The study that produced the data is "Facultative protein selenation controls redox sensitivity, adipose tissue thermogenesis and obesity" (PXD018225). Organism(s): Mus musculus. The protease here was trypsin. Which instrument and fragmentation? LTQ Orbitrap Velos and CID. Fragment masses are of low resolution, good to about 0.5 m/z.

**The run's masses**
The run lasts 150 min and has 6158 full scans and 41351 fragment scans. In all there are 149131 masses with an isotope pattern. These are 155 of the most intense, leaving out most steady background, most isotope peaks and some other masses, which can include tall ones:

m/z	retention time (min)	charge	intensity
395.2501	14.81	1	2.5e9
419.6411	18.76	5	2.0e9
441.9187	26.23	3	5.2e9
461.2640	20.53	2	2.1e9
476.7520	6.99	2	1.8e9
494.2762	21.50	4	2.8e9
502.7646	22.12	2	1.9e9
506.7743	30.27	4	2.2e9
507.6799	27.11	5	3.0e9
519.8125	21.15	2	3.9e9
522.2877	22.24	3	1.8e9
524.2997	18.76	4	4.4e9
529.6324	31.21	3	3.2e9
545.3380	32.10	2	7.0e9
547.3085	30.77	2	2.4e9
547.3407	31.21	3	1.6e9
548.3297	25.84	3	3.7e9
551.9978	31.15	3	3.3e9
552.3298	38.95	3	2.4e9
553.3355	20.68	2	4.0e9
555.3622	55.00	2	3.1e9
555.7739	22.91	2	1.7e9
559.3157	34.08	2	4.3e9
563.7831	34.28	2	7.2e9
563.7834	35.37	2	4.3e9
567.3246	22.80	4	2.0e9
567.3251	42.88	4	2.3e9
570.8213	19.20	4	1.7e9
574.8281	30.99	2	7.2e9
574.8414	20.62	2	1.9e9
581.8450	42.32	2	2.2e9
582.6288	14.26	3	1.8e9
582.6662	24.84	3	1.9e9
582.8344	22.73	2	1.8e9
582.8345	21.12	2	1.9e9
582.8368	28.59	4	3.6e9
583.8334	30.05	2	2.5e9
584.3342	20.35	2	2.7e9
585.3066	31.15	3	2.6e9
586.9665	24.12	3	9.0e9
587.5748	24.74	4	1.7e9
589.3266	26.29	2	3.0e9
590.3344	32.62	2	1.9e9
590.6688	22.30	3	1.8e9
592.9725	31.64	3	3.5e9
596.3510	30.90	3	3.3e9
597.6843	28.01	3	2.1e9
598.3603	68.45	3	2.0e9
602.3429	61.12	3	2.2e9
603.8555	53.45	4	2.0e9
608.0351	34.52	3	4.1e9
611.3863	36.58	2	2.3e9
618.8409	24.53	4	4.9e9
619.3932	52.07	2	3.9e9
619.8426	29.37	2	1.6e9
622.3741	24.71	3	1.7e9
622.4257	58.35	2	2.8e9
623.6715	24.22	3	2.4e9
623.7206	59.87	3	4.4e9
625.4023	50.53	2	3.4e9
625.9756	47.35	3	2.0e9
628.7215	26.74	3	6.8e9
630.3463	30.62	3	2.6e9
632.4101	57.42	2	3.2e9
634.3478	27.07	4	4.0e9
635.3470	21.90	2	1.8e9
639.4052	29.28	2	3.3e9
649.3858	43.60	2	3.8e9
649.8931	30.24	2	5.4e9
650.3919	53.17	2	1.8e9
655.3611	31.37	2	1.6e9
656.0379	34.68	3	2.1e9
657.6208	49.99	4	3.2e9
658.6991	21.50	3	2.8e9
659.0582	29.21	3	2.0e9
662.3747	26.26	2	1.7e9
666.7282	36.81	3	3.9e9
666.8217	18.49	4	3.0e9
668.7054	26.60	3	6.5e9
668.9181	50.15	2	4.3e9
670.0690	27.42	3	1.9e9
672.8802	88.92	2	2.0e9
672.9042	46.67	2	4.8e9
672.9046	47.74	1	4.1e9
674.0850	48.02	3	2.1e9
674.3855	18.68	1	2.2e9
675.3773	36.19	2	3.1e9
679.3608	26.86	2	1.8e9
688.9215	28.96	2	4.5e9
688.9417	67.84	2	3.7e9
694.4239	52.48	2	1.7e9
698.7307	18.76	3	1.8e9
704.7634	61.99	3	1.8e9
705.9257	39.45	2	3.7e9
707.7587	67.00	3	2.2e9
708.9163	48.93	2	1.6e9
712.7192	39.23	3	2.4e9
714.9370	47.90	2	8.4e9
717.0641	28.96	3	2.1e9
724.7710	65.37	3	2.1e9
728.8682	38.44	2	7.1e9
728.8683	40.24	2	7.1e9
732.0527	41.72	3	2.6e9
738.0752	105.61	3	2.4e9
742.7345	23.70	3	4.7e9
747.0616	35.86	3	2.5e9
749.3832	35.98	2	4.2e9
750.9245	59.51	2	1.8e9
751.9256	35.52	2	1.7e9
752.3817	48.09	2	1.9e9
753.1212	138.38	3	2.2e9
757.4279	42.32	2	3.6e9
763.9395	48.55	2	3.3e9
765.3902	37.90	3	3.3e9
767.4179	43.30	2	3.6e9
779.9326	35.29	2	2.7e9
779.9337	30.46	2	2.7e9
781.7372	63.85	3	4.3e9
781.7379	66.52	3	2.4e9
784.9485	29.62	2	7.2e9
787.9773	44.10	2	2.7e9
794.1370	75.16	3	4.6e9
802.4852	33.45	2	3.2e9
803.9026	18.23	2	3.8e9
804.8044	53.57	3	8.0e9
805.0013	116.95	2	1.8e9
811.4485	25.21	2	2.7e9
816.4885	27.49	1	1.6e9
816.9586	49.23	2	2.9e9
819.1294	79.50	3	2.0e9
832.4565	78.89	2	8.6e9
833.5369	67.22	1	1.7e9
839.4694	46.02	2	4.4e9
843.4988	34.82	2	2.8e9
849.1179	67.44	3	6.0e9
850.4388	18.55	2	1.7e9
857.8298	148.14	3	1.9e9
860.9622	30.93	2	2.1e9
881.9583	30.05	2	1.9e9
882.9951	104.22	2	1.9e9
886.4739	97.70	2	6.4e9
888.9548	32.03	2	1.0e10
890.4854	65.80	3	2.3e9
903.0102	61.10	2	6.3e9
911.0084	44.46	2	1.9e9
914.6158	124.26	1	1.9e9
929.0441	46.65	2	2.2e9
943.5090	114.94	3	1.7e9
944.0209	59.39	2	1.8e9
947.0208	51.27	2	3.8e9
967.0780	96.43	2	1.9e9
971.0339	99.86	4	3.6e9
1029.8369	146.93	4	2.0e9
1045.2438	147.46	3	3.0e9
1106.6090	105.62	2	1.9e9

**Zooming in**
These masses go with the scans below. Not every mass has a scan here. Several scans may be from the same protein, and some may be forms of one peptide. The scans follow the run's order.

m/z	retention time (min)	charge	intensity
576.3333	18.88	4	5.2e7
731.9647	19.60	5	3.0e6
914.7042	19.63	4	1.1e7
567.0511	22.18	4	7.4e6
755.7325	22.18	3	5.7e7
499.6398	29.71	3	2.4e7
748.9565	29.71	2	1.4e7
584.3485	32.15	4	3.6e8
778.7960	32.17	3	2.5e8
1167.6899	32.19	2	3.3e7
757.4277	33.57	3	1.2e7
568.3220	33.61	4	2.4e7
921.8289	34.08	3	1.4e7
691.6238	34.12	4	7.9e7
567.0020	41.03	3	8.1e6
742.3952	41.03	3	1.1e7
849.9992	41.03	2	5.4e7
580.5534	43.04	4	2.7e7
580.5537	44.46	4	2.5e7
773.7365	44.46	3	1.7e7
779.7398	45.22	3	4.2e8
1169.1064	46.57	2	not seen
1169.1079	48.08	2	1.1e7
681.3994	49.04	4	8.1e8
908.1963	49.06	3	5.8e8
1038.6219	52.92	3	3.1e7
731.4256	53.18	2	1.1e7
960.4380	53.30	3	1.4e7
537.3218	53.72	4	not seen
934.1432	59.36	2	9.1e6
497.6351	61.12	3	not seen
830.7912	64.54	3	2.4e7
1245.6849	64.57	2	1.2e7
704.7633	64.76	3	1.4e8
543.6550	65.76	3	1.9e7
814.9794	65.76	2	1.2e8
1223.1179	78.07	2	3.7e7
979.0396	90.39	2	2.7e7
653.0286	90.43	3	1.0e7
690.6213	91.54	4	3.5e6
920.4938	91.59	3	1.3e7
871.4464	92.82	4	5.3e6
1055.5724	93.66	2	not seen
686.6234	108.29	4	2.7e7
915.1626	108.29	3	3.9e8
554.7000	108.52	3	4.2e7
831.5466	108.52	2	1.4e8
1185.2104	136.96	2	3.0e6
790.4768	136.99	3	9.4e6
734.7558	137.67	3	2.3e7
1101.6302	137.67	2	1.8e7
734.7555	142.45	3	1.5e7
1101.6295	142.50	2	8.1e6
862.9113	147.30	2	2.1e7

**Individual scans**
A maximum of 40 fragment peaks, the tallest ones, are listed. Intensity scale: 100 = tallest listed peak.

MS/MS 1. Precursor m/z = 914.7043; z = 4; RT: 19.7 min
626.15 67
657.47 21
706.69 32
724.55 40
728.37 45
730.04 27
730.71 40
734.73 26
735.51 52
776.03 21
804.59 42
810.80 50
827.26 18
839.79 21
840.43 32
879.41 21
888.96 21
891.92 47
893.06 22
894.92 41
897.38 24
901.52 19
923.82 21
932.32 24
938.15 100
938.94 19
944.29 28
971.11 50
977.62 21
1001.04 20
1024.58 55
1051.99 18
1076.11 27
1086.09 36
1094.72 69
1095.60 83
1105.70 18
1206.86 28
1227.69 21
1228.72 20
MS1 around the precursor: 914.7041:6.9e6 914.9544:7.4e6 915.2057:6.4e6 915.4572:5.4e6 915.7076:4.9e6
Peptide: [TMT6plex]-SRPPEQDGSGGDHEPVPSEPGSPTTTVAATAAAPR
Confidence in the match: probable
Protein: Family with sequence similarity 8, member A1 (Fam8a1, Q3URQ4)
Ions assigned: 657.47 [y7], 728.37 [y8], 827.26 [y9], 1227.69 [y13], 891.92 [y19++], 839.79 [b14++], 938.15 [b16++], 1094.72 [b19++], 977.62 [b17-H2O++], 1228.72 [y13 isotope]

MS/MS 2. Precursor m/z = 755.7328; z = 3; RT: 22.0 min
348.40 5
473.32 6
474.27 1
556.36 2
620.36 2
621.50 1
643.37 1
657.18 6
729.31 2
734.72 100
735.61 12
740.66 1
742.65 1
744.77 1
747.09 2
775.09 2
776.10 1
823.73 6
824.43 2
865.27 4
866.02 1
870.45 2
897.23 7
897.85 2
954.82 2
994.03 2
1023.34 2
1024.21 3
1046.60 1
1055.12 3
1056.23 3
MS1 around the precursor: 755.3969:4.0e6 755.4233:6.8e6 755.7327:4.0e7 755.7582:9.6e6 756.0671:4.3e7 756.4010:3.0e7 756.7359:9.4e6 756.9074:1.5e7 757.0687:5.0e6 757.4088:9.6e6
Peptide: [TMT6plex]-QDM[Oxidation]PPPGGYGPIDYK[TMT6plex]R
Confidence in the match: probable
Protein: NADH dehydrogenase [ubiquinone] 1 alpha subcomplex subunit 13 (Ndufa13, Q9ERS2)
Ions assigned: 348.40 [y3++], 775.09 [y12++], 823.73 [y13++], 897.23 [y14++], 473.32 [b2], 620.36 [b3], 474.27 [b2 isotope], 621.50 [b3 isotope]

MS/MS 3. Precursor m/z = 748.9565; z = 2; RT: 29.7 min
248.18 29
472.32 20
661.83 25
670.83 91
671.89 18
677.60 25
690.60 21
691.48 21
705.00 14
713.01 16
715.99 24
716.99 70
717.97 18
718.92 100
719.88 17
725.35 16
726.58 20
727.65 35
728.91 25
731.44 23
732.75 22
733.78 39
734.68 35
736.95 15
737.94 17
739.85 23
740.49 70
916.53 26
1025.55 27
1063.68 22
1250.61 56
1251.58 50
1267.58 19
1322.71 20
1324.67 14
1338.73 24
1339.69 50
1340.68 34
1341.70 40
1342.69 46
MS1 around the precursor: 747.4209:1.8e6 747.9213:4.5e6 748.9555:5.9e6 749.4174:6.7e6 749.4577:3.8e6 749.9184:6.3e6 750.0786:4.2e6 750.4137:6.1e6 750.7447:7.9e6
Peptide: [TMT6plex]-GFFSK[TMT6plex]PSLR
Confidence in the match: probable
Protein: Vacuolar protein sorting-associated protein 52 homolog (Vps52, Q8C754)
Ions assigned: 472.32 [y4], 916.53 [y6], 1063.68 [y7], 1025.55 [b5], 1322.71 [b8], 661.83 [b8++], 739.85 [p-H2O++]

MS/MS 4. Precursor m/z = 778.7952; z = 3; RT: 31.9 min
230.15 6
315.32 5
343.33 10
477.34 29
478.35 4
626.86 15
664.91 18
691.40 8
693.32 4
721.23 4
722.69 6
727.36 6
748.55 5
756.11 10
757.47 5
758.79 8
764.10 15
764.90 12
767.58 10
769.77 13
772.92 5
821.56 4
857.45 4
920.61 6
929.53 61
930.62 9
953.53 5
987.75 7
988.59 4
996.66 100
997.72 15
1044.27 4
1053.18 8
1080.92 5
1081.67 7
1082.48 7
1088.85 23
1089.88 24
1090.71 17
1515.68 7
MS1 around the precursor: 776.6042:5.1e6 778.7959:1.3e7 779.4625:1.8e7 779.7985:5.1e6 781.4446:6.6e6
Peptide: [TMT6plex]-IPK[TMT6plex]PSRDELFTDTK[TMT6plex]
Confidence in the match: secure
Protein: Carnitine O-palmitoyltransferase 2, mitochondrial (Cpt2, P52825)
Ions assigned: 477.34 [y2], 693.32 [y4], 953.53 [y6], 721.23 [y10++], 996.66 [y13++], 664.91 [y13+++], 343.33 [b1], 626.86 [b7++], 691.40 [b8++], 821.56 [b10++], 929.53 [b12++], 987.75 [y13-H2O++], 920.61 [b12-H2O++], 315.32 [a1], 769.77 [y11++ or a3], 772.92 [p-H2O+++], 478.35 [y2 isotope]

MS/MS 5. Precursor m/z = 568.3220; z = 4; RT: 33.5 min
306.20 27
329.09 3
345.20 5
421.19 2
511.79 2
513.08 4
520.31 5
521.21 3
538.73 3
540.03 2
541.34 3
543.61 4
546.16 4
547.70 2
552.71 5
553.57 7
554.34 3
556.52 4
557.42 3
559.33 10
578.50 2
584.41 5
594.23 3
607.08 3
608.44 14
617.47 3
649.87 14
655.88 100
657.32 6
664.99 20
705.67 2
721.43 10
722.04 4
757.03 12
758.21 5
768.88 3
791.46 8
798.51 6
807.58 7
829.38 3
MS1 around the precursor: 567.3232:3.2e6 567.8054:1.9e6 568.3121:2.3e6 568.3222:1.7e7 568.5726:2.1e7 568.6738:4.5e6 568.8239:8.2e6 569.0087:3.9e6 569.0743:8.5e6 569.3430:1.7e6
Peptide: [TMT6plex]-K[TMT6plex]LQEEELLATHVDMR
Confidence in the match: secure
Protein: Coiled-coil domain-containing protein 50 (Ccdc50, Q810U5)
Ions assigned: 306.20 [y2], 421.19 [y3], 520.31 [y4], 829.38 [y7], 608.44 [b6++], 664.99 [b7++], 721.43 [b8++], 757.03 [b9++], 807.58 [b10++], 649.87 [b13-H2O+++], 559.33 [a1], 655.88 [b13+++ or b7-H2O++]

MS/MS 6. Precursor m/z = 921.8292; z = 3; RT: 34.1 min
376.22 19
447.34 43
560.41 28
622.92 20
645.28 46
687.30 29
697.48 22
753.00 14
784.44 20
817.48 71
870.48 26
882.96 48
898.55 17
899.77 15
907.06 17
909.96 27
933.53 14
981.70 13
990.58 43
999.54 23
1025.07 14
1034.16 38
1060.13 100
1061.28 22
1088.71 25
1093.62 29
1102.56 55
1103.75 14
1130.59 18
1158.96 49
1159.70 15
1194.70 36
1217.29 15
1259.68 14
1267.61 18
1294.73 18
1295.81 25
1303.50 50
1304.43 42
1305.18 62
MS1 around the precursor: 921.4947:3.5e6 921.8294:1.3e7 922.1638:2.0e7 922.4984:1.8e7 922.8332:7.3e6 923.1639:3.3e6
Peptide: [TMT6plex]-TAQDK[TMT6plex]IEEMEMTNSHLAK[TMT6plex]
Confidence in the match: secure
Protein: Leucine-rich repeat flightless-interacting protein 2 (Lrrfip2, Q91WK0)
Ions assigned: 376.22 [y1], 447.34 [y2], 560.41 [y3], 697.48 [y4], 784.44 [y5], 898.55 [y6], 999.54 [y7], 1130.59 [y8], 1259.68 [y9], 1060.13 [y14++], 1217.29 [y17++], 645.28 [b4], 622.92 [b7++], 753.00 [b9++], 817.48 [b10++], 882.96 [b11++], 933.53 [b12++], 990.58 [b13++], 1034.16 [b14++], 1102.56 [b15++], 1158.96 [b16++], 1194.70 [b17++], 1025.07 [b14-H2O++], 1093.62 [b15-H2O++]

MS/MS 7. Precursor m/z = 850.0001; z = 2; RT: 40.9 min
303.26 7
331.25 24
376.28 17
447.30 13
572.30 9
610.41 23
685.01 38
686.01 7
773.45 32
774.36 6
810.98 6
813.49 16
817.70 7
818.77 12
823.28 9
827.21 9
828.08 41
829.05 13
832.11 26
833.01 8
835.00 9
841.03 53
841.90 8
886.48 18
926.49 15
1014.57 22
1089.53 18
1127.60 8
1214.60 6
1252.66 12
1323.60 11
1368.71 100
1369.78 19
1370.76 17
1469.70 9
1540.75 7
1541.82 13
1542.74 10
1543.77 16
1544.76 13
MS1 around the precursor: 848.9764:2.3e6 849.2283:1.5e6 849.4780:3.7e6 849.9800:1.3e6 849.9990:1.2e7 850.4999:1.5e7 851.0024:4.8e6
Peptide: [TMT6plex]-TPGSIQLYYAK[TMT6plex]
Confidence in the match: secure
Protein: Growth hormone receptor (Ghr, P16882)
Ions assigned: 376.28 [y1], 447.30 [y2], 610.41 [y3], 773.45 [y4], 886.48 [y5], 1014.57 [y6], 1127.60 [y7], 1214.60 [y8], 1368.71 [y10], 685.01 [y10++], 331.25 [b1], 572.30 [b4], 813.49 [b6], 926.49 [b7], 1089.53 [b8], 1252.66 [b9], 1323.60 [b10], 303.26 [a1], 841.03 [p-H2O++], 774.36 [y4 isotope], 1369.78 [y10 isotope]

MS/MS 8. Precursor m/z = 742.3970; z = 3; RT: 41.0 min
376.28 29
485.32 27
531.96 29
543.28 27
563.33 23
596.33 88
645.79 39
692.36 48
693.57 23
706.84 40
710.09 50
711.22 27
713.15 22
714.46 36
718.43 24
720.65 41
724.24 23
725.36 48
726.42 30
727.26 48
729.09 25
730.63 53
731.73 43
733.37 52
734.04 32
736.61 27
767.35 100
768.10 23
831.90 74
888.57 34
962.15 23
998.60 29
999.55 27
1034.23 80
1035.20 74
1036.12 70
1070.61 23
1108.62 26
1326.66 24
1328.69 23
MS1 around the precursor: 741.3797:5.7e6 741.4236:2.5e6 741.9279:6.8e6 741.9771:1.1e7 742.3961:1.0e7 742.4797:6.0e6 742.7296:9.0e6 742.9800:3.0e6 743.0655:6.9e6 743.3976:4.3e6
Peptide: [TMT6plex]-K[TMT6plex]SQMEEVQDELFQR
Confidence in the match: secure
Protein: Epidermal growth factor receptor kinase substrate 8 (Eps8, Q08509)
Ions assigned: 563.33 [y4], 692.36 [y5], 531.96 [b5++], 596.33 [b6++], 645.79 [b7++], 710.09 [b8++], 767.35 [b9++], 831.90 [b10++], 888.57 [b11++], 962.15 [b12++], 736.61 [p-H2O+++]

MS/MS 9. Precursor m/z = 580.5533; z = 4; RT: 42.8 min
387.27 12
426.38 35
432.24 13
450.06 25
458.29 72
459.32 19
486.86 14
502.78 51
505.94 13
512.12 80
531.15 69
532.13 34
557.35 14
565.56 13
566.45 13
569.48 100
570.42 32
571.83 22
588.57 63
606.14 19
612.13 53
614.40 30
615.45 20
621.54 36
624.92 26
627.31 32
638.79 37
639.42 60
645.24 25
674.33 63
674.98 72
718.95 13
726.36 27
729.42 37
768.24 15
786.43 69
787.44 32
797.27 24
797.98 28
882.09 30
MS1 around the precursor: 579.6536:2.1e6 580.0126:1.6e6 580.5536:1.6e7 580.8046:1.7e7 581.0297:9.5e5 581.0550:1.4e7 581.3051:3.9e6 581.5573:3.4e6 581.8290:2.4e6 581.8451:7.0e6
Peptide: [TMT6plex]-D[Dehydrated]GTAAVHFEHAWGDGVAVLR
Confidence in the match: uncertain
Alternatives: [TMT6plex]-DGT[Dehydrated]AAVHFEHAWGDGVAVLR (outside chance)
Localization is not certain.
Protein: Carnitine O-palmitoyltransferase 2, mitochondrial (Cpt2, P52825)
Ions assigned for the leading candidate: 387.27 [y3], 458.29 [y4], 557.35 [y5], 614.40 [y6], 729.42 [y7], 786.43 [y8], 797.27 [y14++], 627.31 [b5], 726.36 [b6], 432.24 [b7++], 505.94 [b8++], 638.79 [b10++], 674.33 [b11++], 450.06 [b11+++], 882.09 [b15++], 621.54 [b16+++], 588.57 [b15+++ or y16+++], 459.32 [y4 isotope], 787.44 [y8 isotope]

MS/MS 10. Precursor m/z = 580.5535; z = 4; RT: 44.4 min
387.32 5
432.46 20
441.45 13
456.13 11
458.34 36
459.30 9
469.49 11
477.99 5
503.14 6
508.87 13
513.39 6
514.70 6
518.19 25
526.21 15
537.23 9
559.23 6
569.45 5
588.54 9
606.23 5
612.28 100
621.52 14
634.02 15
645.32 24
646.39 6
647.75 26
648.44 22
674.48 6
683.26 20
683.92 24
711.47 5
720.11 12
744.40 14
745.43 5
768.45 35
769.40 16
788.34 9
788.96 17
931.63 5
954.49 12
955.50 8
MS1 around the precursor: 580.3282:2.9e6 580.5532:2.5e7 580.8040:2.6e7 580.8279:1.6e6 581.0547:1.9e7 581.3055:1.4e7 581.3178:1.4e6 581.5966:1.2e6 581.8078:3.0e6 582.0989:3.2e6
Peptide: [TMT6plex]-DGTAAVHFEHAWGD[Dehydrated]GVAVLR
Confidence in the match: probable
Protein: Carnitine O-palmitoyltransferase 2, mitochondrial (Cpt2, P52825)
Ions assigned: 387.32 [y3], 458.34 [y4], 711.47 [y7], 768.45 [y8], 954.49 [y9], 477.99 [y9++], 513.39 [y10++], 720.11 [y13++], 788.34 [y14++], 526.21 [y14+++], 503.14 [b3], 645.32 [b5], 744.40 [b6], 441.45 [b7++], 514.70 [b8++], 647.75 [b10++], 683.26 [b11++], 456.13 [b11+++], 518.19 [b12+++], 537.23 [b13+++], 588.54 [b15+++], 931.63 [b16++], 621.52 [b16+++], 674.48 [b11-H2O++], 432.46 [b10+++ or b7-H2O++], 459.30 [y4 isotope], 745.43 [b6 isotope], 769.40 [y8 isotope], 955.50 [y9 isotope]

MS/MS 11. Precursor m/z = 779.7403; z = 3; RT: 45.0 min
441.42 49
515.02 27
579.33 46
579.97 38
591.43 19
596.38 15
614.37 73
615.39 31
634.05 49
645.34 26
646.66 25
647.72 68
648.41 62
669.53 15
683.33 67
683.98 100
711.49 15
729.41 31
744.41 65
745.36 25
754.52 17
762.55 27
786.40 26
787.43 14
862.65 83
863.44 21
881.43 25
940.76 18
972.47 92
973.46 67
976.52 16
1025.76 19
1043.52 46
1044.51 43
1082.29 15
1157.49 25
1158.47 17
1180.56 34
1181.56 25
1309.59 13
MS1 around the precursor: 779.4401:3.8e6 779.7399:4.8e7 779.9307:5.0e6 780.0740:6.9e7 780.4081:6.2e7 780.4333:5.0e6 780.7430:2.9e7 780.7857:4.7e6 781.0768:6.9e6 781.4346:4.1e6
Against scan 10, the neutral mass is about 18.01 Da heavier. The peaks in common include scan 10's b5, b6, b7++, b8++, b10++ and b11++. Shifted by that mass, divided by the ion's charge: that scan's b16++ to 940.76, y7 to 729.41, y8 to 786.40, y9 to 972.47.
Peptide: [TMT6plex]-DGTAAVHFEHAWGDGVAVLR
Confidence in the match: secure
Protein: Carnitine O-palmitoyltransferase 2, mitochondrial (Cpt2, P52825)
Ions assigned: 614.37 [y6], 729.41 [y7], 786.40 [y8], 972.47 [y9], 1043.52 [y10], 1180.56 [y11], 1309.59 [y12], 645.34 [b5], 744.41 [b6], 881.43 [b7], 441.42 [b7++], 515.02 [b8++], 1157.49 [b9], 579.33 [b9++], 647.72 [b10++], 683.33 [b11++], 862.65 [b14++], 940.76 [b16++], 1025.76 [b18++], 1082.29 [b19++], 596.38 [y6-H2O], 615.39 [y6 isotope], 745.36 [b6 isotope], 787.43 [y8 isotope], 973.46 [y9 isotope], 1158.47 [b9 isotope], 1181.56 [y11 isotope]

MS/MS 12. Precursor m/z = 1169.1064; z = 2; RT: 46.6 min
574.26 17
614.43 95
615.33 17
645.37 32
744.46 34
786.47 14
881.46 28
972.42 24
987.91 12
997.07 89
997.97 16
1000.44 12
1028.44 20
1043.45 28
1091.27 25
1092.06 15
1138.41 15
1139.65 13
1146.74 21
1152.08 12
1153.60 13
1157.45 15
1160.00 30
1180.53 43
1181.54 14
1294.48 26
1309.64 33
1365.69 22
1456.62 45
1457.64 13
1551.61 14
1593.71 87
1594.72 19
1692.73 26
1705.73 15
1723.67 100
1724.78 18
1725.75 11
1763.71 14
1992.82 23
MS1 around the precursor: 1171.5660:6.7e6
Same neutral mass as scan 11, in a different charge state, but 2 min later. The peaks in common include scan 11's b7, b9, y6, y8, y9, y10, y11 and y12.
Peptide: [TMT6plex]-DGTAAVHFEHAWGDGVAVLR
Confidence in the match: secure
Protein: Carnitine O-palmitoyltransferase 2, mitochondrial (Cpt2, P52825)
Ions assigned: 614.43 [y6], 786.47 [y8], 972.42 [y9], 1043.45 [y10], 1180.53 [y11], 1309.64 [y12], 1456.62 [y13], 1593.71 [y14], 1692.73 [y15], 1992.82 [y19], 997.07 [y19++], 574.26 [b4], 645.37 [b5], 744.46 [b6], 881.46 [b7], 1028.44 [b8], 1157.45 [b9], 1294.48 [b10], 1365.69 [b11], 1551.61 [b12], 1723.67 [b14], 987.91 [y19-H2O++], 1705.73 [b14-H2O], 1000.44 [a8], 1763.71 [y16 or b15-NH3], 1160.00 [p-H2O++], 615.33 [y6 isotope], 1181.54 [y11 isotope], 1457.64 [y13 isotope], 1594.72 [y14 isotope], 1724.78 [b14 isotope]

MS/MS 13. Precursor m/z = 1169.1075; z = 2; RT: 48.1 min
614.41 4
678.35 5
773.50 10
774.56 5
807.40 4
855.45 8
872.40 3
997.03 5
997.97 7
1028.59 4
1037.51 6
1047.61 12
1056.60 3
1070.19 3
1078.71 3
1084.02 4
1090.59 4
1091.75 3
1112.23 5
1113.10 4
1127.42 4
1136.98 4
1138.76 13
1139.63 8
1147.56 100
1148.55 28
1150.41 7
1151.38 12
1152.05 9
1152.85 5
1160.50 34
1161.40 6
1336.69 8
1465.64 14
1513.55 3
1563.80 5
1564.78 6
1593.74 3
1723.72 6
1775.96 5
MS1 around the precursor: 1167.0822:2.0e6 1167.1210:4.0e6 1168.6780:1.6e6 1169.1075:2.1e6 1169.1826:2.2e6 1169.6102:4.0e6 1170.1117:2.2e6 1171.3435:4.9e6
The same precursor as scan 12, but 2 min later. Shared peaks include that scan's b8, b14, y6, y14 and y19++.
Peptide: [TMT6plex]-DGTAAVHFEHAWGDGVAVLR
Confidence in the match: uncertain
Protein: Carnitine O-palmitoyltransferase 2, mitochondrial (Cpt2, P52825), if the peptide is right
Ions assigned: 614.41 [y6], 1593.74 [y14], 997.03 [y19++], 1028.59 [b8], 1723.72 [b14], 1160.50 [p-H2O++]

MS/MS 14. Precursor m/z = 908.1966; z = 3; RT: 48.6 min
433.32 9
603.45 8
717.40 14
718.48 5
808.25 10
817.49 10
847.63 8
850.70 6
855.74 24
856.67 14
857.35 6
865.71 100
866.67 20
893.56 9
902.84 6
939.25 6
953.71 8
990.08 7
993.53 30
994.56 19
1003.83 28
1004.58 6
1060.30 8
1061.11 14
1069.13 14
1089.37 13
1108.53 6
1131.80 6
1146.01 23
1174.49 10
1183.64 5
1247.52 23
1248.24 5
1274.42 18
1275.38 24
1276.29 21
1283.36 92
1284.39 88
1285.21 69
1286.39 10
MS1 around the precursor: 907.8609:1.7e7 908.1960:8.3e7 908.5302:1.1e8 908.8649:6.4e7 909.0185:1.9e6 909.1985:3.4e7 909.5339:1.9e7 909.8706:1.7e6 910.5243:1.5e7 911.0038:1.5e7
Peptide: [TMT6plex]-K[TMT6plex]TEVLC[Nethylmaleimide]K[TMT6plex]DFENGIGK[TMT6plex]
Confidence in the match: secure
Protein: Carnitine O-palmitoyltransferase 2, mitochondrial (Cpt2, P52825)
Ions assigned: 433.32 [y2], 603.45 [y4], 717.40 [y5], 993.53 [y7], 1108.53 [y8], 847.63 [y10++], 953.71 [y12++], 817.49 [b3], 808.25 [b7++], 865.71 [b8++], 939.25 [b9++], 1003.83 [b10++], 1089.37 [b12++], 1146.01 [b13++], 1174.49 [b14++], 718.48 [y5 isotope], 994.56 [y7 isotope]

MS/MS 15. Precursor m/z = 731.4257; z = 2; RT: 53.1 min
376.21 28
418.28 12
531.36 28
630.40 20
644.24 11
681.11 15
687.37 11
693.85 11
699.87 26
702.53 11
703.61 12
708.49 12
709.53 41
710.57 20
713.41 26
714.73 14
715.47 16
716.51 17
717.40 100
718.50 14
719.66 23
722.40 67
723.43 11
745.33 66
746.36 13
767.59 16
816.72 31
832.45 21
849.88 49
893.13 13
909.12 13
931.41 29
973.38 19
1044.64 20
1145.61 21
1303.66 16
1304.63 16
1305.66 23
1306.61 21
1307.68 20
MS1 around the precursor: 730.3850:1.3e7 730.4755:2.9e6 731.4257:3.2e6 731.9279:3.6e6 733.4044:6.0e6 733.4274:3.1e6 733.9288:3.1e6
Peptide: [TMT6plex]-STIVDC[Nethylmaleimide]LK[TMT6plex]
Confidence in the match: secure
Protein: AP-1 complex subunit gamma-1 (Ap1g1, P22892)
Ions assigned: 376.21 [y1], 717.40 [y3], 832.45 [y4], 931.41 [y5], 1044.64 [y6], 1145.61 [y7], 418.28 [b2], 531.36 [b3], 630.40 [b4], 745.33 [b5], 973.38 [b6], 722.40 [p-H2O++], 718.50 [y3 isotope], 746.36 [b5 isotope]

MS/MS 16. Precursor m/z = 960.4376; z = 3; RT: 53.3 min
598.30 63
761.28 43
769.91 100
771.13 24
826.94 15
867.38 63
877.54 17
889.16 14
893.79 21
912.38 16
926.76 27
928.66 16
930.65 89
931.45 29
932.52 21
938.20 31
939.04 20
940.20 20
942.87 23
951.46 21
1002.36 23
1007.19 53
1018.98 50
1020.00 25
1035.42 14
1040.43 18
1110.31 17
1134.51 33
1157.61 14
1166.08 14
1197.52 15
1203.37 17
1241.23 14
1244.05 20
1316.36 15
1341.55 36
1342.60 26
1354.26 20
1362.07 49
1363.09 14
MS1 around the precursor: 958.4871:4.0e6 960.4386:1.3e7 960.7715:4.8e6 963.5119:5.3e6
Peptide: [TMT6plex]-YGVAGAEYWDNNDGRDYSLTC[Nethylmaleimide]R
Confidence in the match: probable
Protein: Protein phosphatase 1 regulatory subunit (Ppp1r3d, A2AJW4)
Ions assigned: 867.38 [y6], 598.30 [y9++], 769.91 [y12++], 1002.36 [y15++], 1166.08 [y19++], 1244.05 [y21++], 877.54 [b7], 1040.43 [b8], 1341.55 [b10], 1007.19 [b16++], 1342.60 [b10 isotope]

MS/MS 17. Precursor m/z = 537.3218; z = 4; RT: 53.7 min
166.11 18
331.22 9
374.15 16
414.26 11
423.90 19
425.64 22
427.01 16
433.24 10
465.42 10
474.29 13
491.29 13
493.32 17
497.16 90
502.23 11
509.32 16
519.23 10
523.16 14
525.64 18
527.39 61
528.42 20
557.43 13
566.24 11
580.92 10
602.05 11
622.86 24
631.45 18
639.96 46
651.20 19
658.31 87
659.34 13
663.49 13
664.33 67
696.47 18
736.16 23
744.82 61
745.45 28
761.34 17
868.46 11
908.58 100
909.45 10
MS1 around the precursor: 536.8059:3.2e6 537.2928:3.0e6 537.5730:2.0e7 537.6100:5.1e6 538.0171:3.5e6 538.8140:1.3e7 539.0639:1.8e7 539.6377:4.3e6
Peptide: [TMT6plex]-IALMPLFQAEK[TMT6plex]DRR
Confidence in the match: secure
Protein: NADH dehydrogenase [ubiquinone] 1 alpha subcomplex subunit 13 (Ndufa13, Q9ERS2)
Ions assigned: 331.22 [y2], 166.11 [y2++], 566.24 [y7++], 639.96 [y8++], 427.01 [y8+++], 696.47 [y9++], 744.82 [y10++], 497.16 [y10+++], 414.26 [b2], 527.39 [b3], 868.46 [b6], 908.58 [b12++], 509.32 [b3-H2O], 663.49 [b10-H2O++], 658.31 [b4 or b13+++], 528.42 [b3 isotope]

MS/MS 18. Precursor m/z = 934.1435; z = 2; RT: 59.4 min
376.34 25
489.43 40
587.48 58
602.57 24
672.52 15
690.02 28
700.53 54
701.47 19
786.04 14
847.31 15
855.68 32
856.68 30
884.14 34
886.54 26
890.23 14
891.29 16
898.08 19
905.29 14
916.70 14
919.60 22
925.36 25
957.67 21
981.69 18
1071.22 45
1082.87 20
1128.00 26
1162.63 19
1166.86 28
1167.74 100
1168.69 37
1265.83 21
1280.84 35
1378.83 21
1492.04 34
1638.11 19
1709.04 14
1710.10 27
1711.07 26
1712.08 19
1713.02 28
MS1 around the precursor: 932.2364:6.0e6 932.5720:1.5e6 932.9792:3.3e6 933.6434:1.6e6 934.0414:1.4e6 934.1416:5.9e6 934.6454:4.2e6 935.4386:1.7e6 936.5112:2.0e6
Peptide: [TMT6plex]-K[TMT6plex]LPLAGQVLLK[TMT6plex]
Confidence in the match: secure
Protein: Insulin-like growth factor 2 mRNA-binding protein 2 (Igf2bp2, Q5SF07)
Ions assigned: 376.34 [y1], 489.43 [y2], 602.57 [y3], 886.54 [y6], 957.67 [y7], 1167.74 [y9], 1280.84 [y10], 587.48 [b1], 700.53 [b2], 981.69 [b5], 1166.86 [b7], 1265.83 [b8], 1378.83 [b9], 690.02 [b9++], 1492.04 [b10], 672.52 [a2], 925.36 [p-H2O++], 1168.69 [y9 isotope]

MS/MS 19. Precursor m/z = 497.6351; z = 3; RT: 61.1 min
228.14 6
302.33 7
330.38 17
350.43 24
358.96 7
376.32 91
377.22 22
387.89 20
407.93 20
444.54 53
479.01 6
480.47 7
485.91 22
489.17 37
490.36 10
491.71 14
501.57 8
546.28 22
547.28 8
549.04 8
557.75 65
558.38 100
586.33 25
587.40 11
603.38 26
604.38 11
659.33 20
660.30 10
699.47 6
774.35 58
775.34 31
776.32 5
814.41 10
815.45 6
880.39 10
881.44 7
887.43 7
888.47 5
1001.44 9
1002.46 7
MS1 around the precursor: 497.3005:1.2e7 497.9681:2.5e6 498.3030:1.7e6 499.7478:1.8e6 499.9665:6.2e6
Peptide: [TMT6plex]-MNALDLNLK[TMT6plex] at M+1
Confidence in the match: probable
Alternatives: [TMT6plex]-EMLERLNK[TMT6plex] (outside chance)
The evidence is split between these peptides.
Protein: Heme oxygenase 2 (Hmox2, O70252)
Ions assigned for the leading candidate: 376.32 [y1], 489.17 [y2], 603.38 [y3], 302.33 [y3++], 358.96 [y4++], 546.28 [b3], 659.33 [b4], 330.38 [b4++], 774.35 [b5], 387.89 [b5++], 887.43 [b6], 444.54 [b6++], 1001.44 [b7], 557.75 [b8++], 586.33 [y3-NH3], 699.47 [y4-NH3], 814.41 [y5-NH3], 377.22 [y1 isotope], 490.36 [y2 isotope], 547.28 [b3 isotope], 587.40 [y3-NH3 isotope], 604.38 [y3 isotope], 660.30 [b4 isotope], 775.34 [b5 isotope], 815.45 [y5-NH3 isotope], 888.47 [b6 isotope], 1002.46 [b7 isotope]

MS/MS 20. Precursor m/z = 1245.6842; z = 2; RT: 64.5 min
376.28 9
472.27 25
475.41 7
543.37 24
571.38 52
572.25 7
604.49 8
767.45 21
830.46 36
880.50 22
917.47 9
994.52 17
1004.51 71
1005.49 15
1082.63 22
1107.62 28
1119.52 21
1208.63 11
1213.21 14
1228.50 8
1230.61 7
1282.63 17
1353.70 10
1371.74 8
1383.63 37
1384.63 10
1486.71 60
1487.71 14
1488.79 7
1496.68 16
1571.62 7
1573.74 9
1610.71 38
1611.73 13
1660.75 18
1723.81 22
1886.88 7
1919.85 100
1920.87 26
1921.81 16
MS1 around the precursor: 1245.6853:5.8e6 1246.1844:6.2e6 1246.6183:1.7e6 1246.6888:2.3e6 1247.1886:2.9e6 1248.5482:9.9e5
Peptide: [TMT6plex]-QNVPVINITYDSSPEEVK[TMT6plex]
Confidence in the match: secure
Protein: Epidermal growth factor receptor kinase substrate 8 (Eps8, Q08509)
Ions assigned: 376.28 [y1], 475.41 [y2], 604.49 [y3], 830.46 [y5], 917.47 [y6], 1004.51 [y7], 1119.52 [y8], 1282.63 [y9], 1383.63 [y10], 1496.68 [y11], 1610.71 [y12], 1723.81 [y13], 1919.85 [y15], 472.27 [b2], 571.38 [b3], 767.45 [b5], 880.50 [b6], 994.52 [b7], 1107.62 [b8], 1208.63 [b9], 1371.74 [b10], 1486.71 [b11], 1573.74 [b12], 1660.75 [b13], 1886.88 [b15], 1353.70 [b10-H2O], 543.37 [a3], 572.25 [b3 isotope], 1005.49 [y7 isotope], 1384.63 [y10 isotope], 1487.71 [b11 isotope], 1611.73 [y12 isotope], 1920.87 [y15 isotope]

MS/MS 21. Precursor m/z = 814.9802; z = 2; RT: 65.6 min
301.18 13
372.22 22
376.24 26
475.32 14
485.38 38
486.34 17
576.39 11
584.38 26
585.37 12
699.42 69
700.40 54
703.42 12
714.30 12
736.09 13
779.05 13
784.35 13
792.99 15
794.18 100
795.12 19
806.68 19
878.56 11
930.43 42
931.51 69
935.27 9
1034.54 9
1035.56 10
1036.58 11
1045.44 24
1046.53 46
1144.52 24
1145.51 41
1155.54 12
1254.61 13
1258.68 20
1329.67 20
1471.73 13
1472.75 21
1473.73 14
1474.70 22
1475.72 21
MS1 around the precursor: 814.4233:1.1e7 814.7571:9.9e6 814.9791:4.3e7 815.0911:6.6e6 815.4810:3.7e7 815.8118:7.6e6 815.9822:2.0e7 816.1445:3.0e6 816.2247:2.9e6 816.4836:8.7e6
Peptide: [TMT6plex]-AALVDINC[Nethylmaleimide]VK[TMT6plex]
Confidence in the match: secure
Protein: Long-chain-fatty-acid--CoA ligase 4 (Acsl4, Q9QUJ7)
Ions assigned: 376.24 [y1], 475.32 [y2], 703.42 [y3], 930.43 [y5], 1045.44 [y6], 1144.52 [y7], 301.18 [b1], 372.22 [b2], 485.38 [b3], 584.38 [b4], 699.42 [b5], 486.34 [b3 isotope], 585.37 [b4 isotope]

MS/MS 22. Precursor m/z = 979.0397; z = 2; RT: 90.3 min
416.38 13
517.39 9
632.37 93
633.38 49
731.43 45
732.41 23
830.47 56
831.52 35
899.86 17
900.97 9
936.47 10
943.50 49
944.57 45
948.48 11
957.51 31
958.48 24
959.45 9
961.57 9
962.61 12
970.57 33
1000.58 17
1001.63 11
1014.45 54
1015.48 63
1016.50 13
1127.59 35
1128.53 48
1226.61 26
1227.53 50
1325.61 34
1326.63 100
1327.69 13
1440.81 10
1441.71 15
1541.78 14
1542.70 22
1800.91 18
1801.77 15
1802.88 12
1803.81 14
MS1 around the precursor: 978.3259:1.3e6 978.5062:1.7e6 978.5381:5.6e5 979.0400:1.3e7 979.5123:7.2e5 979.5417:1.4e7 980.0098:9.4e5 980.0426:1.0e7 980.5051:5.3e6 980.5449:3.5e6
Peptide: [TMT6plex]-SVTDVVIGPLC[Nethylmaleimide]TSVGR
Confidence in the match: probable
Protein: Caveolin-2 (Cav2, Q9WVC3)
Ions assigned: 957.51 [y8], 1014.45 [y9], 1127.59 [y10], 1226.61 [y11], 1325.61 [y12], 1440.81 [y13], 1541.78 [y14], 416.38 [b2], 517.39 [b3], 632.37 [b4], 731.43 [b5], 830.47 [b6], 943.50 [b7], 1000.58 [b8], 633.38 [b4 isotope], 732.41 [b5 isotope], 831.52 [b6 isotope], 958.48 [y8 isotope], 1001.63 [b8 isotope]

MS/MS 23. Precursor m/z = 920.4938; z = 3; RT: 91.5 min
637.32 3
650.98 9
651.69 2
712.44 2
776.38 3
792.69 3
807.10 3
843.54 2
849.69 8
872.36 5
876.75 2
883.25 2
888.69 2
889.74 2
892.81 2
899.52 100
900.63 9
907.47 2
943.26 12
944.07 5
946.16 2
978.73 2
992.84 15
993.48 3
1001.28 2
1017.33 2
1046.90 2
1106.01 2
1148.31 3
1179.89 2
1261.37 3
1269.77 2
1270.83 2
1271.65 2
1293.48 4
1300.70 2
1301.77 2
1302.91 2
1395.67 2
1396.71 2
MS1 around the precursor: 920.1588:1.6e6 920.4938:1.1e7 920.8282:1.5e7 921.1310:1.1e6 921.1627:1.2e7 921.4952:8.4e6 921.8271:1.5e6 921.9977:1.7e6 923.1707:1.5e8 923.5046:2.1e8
Peptide: [TMT6plex]-GDC[Nethylmaleimide]TVLK[TMT6plex]PTLMAAVPEIM[Oxidation]DR
Confidence in the match: secure
Protein: Long-chain-fatty-acid--CoA ligase 4 (Acsl4, Q9QUJ7)
Ions assigned: 776.38 [y6], 1017.33 [y9], 1148.31 [y10], 1261.37 [y11], 943.26 [b6], 650.98 [b7++], 992.84 [b14++], 944.07 [b6 isotope]

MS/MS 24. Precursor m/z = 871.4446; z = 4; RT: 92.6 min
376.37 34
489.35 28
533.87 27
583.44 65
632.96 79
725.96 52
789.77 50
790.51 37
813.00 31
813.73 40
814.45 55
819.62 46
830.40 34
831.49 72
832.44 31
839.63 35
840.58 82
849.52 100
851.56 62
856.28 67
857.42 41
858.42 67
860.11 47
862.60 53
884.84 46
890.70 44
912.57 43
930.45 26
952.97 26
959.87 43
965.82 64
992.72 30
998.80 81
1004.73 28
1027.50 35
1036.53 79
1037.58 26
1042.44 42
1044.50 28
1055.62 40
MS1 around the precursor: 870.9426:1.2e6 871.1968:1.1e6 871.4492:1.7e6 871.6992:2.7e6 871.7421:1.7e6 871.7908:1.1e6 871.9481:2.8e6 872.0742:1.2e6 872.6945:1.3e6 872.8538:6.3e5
Peptide: no peptide assigned

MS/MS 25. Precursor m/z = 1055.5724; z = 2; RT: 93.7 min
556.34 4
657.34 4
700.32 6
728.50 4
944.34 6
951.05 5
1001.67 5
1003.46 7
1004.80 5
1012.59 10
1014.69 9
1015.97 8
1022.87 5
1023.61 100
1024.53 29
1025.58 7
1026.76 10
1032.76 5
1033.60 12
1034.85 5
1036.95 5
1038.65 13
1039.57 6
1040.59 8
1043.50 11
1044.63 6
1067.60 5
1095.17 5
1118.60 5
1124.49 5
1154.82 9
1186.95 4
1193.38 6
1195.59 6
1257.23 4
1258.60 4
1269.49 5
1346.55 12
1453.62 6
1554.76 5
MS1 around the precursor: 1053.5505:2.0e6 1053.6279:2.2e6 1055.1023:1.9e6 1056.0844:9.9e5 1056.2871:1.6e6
Peptide: [TMT6plex]-NLVTALSDMGDM[Oxidation]LQK[TMT6plex]
Confidence in the match: probable
Protein: Collagen alpha-1(XV) chain (Col15a1, O35206)
Ions assigned: 1067.60 [y7], 1269.49 [y9], 1453.62 [y11], 1554.76 [y12], 556.34 [b3], 657.34 [b4], 728.50 [b5], 1043.50 [b8], 1346.55 [b11], 700.32 [a5], 1044.63 [b8 isotope]

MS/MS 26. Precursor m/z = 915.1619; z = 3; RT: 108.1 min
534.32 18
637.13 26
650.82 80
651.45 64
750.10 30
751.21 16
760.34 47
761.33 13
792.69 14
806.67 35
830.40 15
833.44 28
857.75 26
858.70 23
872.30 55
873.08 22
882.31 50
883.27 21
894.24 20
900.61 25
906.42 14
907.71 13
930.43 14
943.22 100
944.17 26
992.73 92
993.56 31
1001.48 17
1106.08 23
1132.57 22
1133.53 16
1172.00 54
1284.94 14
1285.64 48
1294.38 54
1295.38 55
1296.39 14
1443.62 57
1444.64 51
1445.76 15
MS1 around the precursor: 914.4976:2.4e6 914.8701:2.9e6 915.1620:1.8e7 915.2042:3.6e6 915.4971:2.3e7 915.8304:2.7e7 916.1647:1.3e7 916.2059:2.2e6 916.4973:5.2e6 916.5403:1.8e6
Compared with scan 23, the neutral mass is about 16.00 Da lighter. The peaks in common include that scan's b7++ and b14++. Shifted by that mass: that scan's y6 to 760.34, y9 to 1001.48, y10 to 1132.57.
Peptide: [TMT6plex]-GDC[Nethylmaleimide]TVLK[TMT6plex]PTLMAAVPEIMDR
Confidence in the match: secure
Protein: Long-chain-fatty-acid--CoA ligase 4 (Acsl4, Q9QUJ7)
Ions assigned: 534.32 [y4], 760.34 [y6], 930.43 [y8], 1001.48 [y9], 1132.57 [y10], 1443.62 [y13], 1172.00 [y18++], 830.40 [b5], 650.82 [b7++], 750.10 [b9++], 806.67 [b10++], 872.30 [b11++], 907.71 [b12++], 943.22 [b13++], 992.73 [b14++], 1106.08 [b16++], 1285.64 [b19++], 761.33 [y6 isotope], 1133.53 [y10 isotope], 1444.64 [y13 isotope]

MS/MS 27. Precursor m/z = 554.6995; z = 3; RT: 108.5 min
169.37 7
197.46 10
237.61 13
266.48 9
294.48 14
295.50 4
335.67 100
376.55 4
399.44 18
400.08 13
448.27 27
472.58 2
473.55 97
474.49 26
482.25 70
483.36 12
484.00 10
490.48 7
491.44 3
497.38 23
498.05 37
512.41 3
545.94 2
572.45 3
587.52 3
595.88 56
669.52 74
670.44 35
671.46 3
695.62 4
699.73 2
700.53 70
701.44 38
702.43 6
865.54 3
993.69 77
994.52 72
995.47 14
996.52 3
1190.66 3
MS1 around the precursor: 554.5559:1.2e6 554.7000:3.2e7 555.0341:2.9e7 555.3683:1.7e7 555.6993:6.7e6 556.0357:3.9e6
Peptide: [TMT6plex]-MLILPPVPVPK[TMT6plex]
Confidence in the match: secure
Protein: Growth hormone receptor (Ghr, P16882)
Ions assigned: 572.45 [y3], 669.52 [y4], 865.54 [y6], 482.25 [y7++], 587.52 [b3], 294.48 [b3++], 700.53 [b4], 399.44 [b5++], 448.27 [b6++], 993.69 [b7], 497.38 [b7++], 545.94 [b8++], 595.88 [b9++], 237.61 [y2++ or b2++], 670.44 [y4 isotope], 701.44 [b4 isotope]

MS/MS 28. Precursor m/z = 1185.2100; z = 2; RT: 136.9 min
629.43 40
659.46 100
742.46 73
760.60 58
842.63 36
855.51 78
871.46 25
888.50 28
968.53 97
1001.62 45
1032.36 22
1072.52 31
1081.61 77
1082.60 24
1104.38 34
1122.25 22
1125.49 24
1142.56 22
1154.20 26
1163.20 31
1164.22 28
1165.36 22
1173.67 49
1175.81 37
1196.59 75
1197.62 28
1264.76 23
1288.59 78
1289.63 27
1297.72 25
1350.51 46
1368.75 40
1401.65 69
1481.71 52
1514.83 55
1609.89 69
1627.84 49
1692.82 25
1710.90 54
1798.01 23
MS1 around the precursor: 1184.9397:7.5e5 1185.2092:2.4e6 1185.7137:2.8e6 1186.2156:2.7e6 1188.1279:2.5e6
Peptide: [TMT6plex]-DLNGILLLDTALQTPVSK[TMT6plex]
Confidence in the match: secure
Protein: Dual E2 ubiquitin-conjugating enzyme/E3 ubiquitin-protein ligase BIRC6 (Birc6, O88738)
Ions assigned: 659.46 [y4], 760.60 [y5], 888.50 [y6], 1001.62 [y7], 1072.52 [y8], 1173.67 [y9], 1288.59 [y10], 1401.65 [y11], 1514.83 [y12], 1627.84 [y13], 1798.01 [y15], 629.43 [b4], 742.46 [b5], 855.51 [b6], 968.53 [b7], 1081.61 [b8], 1196.59 [b9], 1297.72 [b10], 1368.75 [b11], 1481.71 [b12], 1609.89 [b13], 1710.90 [b14], 1692.82 [b14-H2O], 871.46 [y6-NH3 or y14++], 1175.81 [p-H2O++], 1082.60 [b8 isotope], 1197.62 [b9 isotope], 1289.63 [y10 isotope]

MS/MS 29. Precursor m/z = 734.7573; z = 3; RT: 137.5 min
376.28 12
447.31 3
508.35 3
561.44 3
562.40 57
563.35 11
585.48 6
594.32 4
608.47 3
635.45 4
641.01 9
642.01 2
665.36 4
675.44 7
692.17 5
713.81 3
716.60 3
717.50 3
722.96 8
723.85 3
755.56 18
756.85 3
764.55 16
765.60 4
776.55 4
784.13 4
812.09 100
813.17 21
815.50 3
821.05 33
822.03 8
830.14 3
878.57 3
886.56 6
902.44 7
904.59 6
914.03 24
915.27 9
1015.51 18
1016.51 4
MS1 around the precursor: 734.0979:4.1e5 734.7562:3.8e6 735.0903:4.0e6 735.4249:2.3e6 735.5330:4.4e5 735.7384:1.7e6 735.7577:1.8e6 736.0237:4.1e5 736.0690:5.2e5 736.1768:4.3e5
Peptide: [TMT6plex]-TC[Nethylmaleimide]LMVLPSVQTIWK[TMT6plex]
Confidence in the match: secure
Protein: Caveolin-2 (Cav2, Q9WVC3)
Ions assigned: 376.28 [y1], 562.40 [y2], 675.44 [y3], 776.55 [y4], 904.59 [y5], 594.32 [y8++], 902.44 [b5], 1015.51 [b6], 764.55 [b11++], 821.05 [b12++], 914.03 [b13++], 886.56 [y5-H2O], 641.01 [b9-H2O++], 755.56 [b11-H2O++], 812.09 [b12-H2O++], 563.35 [y2 isotope], 1016.51 [b6 isotope]

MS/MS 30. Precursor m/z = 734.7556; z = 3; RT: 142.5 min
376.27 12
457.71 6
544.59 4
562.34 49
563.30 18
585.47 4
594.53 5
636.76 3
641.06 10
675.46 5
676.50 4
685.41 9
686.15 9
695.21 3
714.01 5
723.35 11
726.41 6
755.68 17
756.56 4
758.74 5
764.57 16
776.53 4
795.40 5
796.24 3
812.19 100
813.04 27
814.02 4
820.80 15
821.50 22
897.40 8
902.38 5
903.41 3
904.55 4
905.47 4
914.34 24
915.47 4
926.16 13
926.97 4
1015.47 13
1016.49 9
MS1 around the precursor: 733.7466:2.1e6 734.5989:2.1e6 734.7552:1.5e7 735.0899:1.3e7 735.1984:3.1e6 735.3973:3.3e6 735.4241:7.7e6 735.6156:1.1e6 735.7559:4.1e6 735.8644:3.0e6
The same precursor as scan 29, but 5 min later. The peaks in common include that scan's b12++, b13++, y1, y2, y3, y4, y5 and y8++.
Peptide: [TMT6plex]-TC[Nethylmaleimide]LMVLPSVQTIWK[TMT6plex]
Confidence in the match: secure
Protein: Caveolin-2 (Cav2, Q9WVC3)
Ions assigned: 376.27 [y1], 562.34 [y2], 675.46 [y3], 776.53 [y4], 904.55 [y5], 594.53 [y8++], 902.38 [b5], 1015.47 [b6], 714.01 [b10++], 764.57 [b11++], 820.80 [b12++], 914.34 [b13++], 641.06 [b9-H2O++], 755.68 [b11-H2O++], 812.19 [b12-H2O++], 563.30 [y2 isotope], 903.41 [b5 isotope], 1016.49 [b6 isotope]

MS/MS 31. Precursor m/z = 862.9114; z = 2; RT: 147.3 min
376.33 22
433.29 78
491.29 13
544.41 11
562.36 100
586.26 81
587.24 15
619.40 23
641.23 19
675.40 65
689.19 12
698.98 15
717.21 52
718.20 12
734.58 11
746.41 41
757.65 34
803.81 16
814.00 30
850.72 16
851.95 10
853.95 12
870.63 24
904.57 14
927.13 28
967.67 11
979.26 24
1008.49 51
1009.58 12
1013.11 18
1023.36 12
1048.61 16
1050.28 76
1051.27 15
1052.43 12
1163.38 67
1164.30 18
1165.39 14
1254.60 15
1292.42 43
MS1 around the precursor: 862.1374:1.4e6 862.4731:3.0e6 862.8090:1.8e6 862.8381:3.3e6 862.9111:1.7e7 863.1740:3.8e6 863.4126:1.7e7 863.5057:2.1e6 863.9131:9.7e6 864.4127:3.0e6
Peptide: C[Nethylmaleimide]LEDMFDALEGK[TMT6plex]
Confidence in the match: secure
Protein: Carnitine O-palmitoyltransferase 2, mitochondrial (Cpt2, P52825)
Ions assigned: 376.33 [y1], 433.29 [y2], 562.36 [y3], 675.40 [y4], 746.41 [y5], 1008.49 [y7], 1254.60 [y9], 586.26 [b4], 717.21 [b5], 979.26 [b7], 1050.28 [b8], 1163.38 [b9], 1292.42 [b10], 689.19 [a5], 853.95 [p-H2O++], 587.24 [b4 isotope], 718.20 [b5 isotope], 1009.58 [y7 isotope], 1051.27 [b8 isotope], 1164.30 [b9 isotope]

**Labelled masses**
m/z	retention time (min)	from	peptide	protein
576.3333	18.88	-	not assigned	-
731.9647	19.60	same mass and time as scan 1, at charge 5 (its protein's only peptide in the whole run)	[TMT6plex]-SRPPEQDGSGGDHEPVPSEPGSPTTTVAATAAAPR	Fam8a1 (rests on one peptide)
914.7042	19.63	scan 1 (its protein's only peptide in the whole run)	[TMT6plex]-SRPPEQDGSGGDHEPVPSEPGSPTTTVAATAAAPR	Fam8a1 (rests on one peptide)
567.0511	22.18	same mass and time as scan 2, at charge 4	[TMT6plex]-QDM[Oxidation]PPPGGYGPIDYK[TMT6plex]R	Ndufa13
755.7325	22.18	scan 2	[TMT6plex]-QDM[Oxidation]PPPGGYGPIDYK[TMT6plex]R	Ndufa13
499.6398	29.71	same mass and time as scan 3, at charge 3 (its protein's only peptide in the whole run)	[TMT6plex]-GFFSK[TMT6plex]PSLR	Vps52 (rests on one peptide)
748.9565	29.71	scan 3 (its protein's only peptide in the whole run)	[TMT6plex]-GFFSK[TMT6plex]PSLR	Vps52 (rests on one peptide)
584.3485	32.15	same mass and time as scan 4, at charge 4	[TMT6plex]-IPK[TMT6plex]PSRDELFTDTK[TMT6plex]	Cpt2
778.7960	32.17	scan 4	[TMT6plex]-IPK[TMT6plex]PSRDELFTDTK[TMT6plex]	Cpt2
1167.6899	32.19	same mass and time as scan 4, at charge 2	[TMT6plex]-IPK[TMT6plex]PSRDELFTDTK[TMT6plex]	Cpt2
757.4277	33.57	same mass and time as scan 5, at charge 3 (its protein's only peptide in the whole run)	[TMT6plex]-K[TMT6plex]LQEEELLATHVDMR	Ccdc50 (rests on one peptide)
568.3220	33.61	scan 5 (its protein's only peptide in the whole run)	[TMT6plex]-K[TMT6plex]LQEEELLATHVDMR	Ccdc50 (rests on one peptide)
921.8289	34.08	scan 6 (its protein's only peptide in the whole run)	[TMT6plex]-TAQDK[TMT6plex]IEEMEMTNSHLAK[TMT6plex]	Lrrfip2 (rests on one peptide)
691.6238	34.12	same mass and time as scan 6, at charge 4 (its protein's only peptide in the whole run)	[TMT6plex]-TAQDK[TMT6plex]IEEMEMTNSHLAK[TMT6plex]	Lrrfip2 (rests on one peptide)
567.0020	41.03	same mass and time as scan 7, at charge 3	[TMT6plex]-TPGSIQLYYAK[TMT6plex]	Ghr
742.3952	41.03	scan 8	[TMT6plex]-K[TMT6plex]SQMEEVQDELFQR	Eps8
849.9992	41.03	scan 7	[TMT6plex]-TPGSIQLYYAK[TMT6plex]	Ghr
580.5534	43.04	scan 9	[TMT6plex]-D[Dehydrated]GTAAVHFEHAWGDGVAVLR (site uncertain)	Cpt2
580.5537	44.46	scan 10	[TMT6plex]-DGTAAVHFEHAWGD[Dehydrated]GVAVLR	Cpt2
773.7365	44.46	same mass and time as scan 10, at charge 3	[TMT6plex]-DGTAAVHFEHAWGD[Dehydrated]GVAVLR	Cpt2
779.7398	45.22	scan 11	[TMT6plex]-DGTAAVHFEHAWGDGVAVLR	Cpt2
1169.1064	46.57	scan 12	[TMT6plex]-DGTAAVHFEHAWGDGVAVLR	Cpt2
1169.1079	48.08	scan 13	[TMT6plex]-DGTAAVHFEHAWGDGVAVLR (uncertain)	Cpt2, if the peptide is right
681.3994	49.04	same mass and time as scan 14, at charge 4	[TMT6plex]-K[TMT6plex]TEVLC[Nethylmaleimide]K[TMT6plex]DFENGIGK[TMT6plex]	Cpt2
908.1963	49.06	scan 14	[TMT6plex]-K[TMT6plex]TEVLC[Nethylmaleimide]K[TMT6plex]DFENGIGK[TMT6plex]	Cpt2
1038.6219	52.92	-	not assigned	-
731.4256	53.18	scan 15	[TMT6plex]-STIVDC[Nethylmaleimide]LK[TMT6plex]	Ap1g1
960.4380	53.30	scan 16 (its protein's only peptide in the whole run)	[TMT6plex]-YGVAGAEYWDNNDGRDYSLTC[Nethylmaleimide]R	Ppp1r3d (rests on one peptide)
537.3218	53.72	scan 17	[TMT6plex]-IALMPLFQAEK[TMT6plex]DRR	Ndufa13
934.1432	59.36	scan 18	[TMT6plex]-K[TMT6plex]LPLAGQVLLK[TMT6plex]	Igf2bp2
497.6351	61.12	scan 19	[TMT6plex]-MNALDLNLK[TMT6plex] at M+1	Hmox2
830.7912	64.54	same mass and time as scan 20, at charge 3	[TMT6plex]-QNVPVINITYDSSPEEVK[TMT6plex]	Eps8
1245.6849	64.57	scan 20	[TMT6plex]-QNVPVINITYDSSPEEVK[TMT6plex]	Eps8
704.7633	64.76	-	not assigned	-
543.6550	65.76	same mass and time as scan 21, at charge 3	[TMT6plex]-AALVDINC[Nethylmaleimide]VK[TMT6plex]	Acsl4
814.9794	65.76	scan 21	[TMT6plex]-AALVDINC[Nethylmaleimide]VK[TMT6plex]	Acsl4
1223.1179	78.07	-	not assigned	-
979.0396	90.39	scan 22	[TMT6plex]-SVTDVVIGPLC[Nethylmaleimide]TSVGR	Cav2
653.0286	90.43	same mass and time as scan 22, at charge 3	[TMT6plex]-SVTDVVIGPLC[Nethylmaleimide]TSVGR	Cav2
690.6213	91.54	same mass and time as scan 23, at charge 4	[TMT6plex]-GDC[Nethylmaleimide]TVLK[TMT6plex]PTLMAAVPEIM[Oxidation]DR	Acsl4
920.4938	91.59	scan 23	[TMT6plex]-GDC[Nethylmaleimide]TVLK[TMT6plex]PTLMAAVPEIM[Oxidation]DR	Acsl4
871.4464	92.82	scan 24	not assigned	-
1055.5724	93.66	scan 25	[TMT6plex]-NLVTALSDMGDM[Oxidation]LQK[TMT6plex]	Col15a1
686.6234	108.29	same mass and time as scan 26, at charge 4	[TMT6plex]-GDC[Nethylmaleimide]TVLK[TMT6plex]PTLMAAVPEIMDR	Acsl4
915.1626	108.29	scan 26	[TMT6plex]-GDC[Nethylmaleimide]TVLK[TMT6plex]PTLMAAVPEIMDR	Acsl4
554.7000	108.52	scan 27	[TMT6plex]-MLILPPVPVPK[TMT6plex]	Ghr
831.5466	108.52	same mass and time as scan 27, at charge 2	[TMT6plex]-MLILPPVPVPK[TMT6plex]	Ghr
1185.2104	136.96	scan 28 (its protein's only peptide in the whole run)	[TMT6plex]-DLNGILLLDTALQTPVSK[TMT6plex]	Birc6 (rests on one peptide)
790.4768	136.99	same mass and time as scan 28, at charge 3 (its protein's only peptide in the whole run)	[TMT6plex]-DLNGILLLDTALQTPVSK[TMT6plex]	Birc6 (rests on one peptide)
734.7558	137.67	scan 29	[TMT6plex]-TC[Nethylmaleimide]LMVLPSVQTIWK[TMT6plex]	Cav2
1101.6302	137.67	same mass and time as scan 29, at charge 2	[TMT6plex]-TC[Nethylmaleimide]LMVLPSVQTIWK[TMT6plex]	Cav2
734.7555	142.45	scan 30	[TMT6plex]-TC[Nethylmaleimide]LMVLPSVQTIWK[TMT6plex]	Cav2
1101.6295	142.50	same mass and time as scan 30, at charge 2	[TMT6plex]-TC[Nethylmaleimide]LMVLPSVQTIWK[TMT6plex]	Cav2
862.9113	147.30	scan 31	C[Nethylmaleimide]LEDMFDALEGK[TMT6plex]	Cpt2

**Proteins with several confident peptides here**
- Scans 2 and 17: 2 peptides of NADH dehydrogenase [ubiquinone] 1 alpha subcomplex subunit 13 (Ndufa13, Q9ERS2). These scans cover residues 8-23 and 69-82 of its 144 residues.
- Scans 4, 9, 10, 11, 12, 14 and 31: 4 peptides of Carnitine O-palmitoyltransferase 2, mitochondrial (Cpt2, P52825). These scans cover residues 79-93, 226-239, 363-382 and 643-654 of its 658 residues. Scan 13 may belong here too.
- Scans 7 and 27: 2 peptides of Growth hormone receptor (Ghr, P16882). These scans cover residues 78-88 and 304-314 of its 650 residues.
- Scans 8 and 20: 2 peptides of Epidermal growth factor receptor kinase substrate 8 (Eps8, Q08509). These scans cover residues 683-696 and 713-730 of its 821 residues.
- Scans 21, 23 and 26: 2 peptides of Long-chain-fatty-acid--CoA ligase 4 (Acsl4, Q9QUJ7). These scans cover residues 214-223 and 361-380 of its 711 residues.
- Scans 22, 29 and 30: 2 peptides of Caveolin-2 (Cav2, Q9WVC3). These scans cover residues 121-150 of its 162 residues.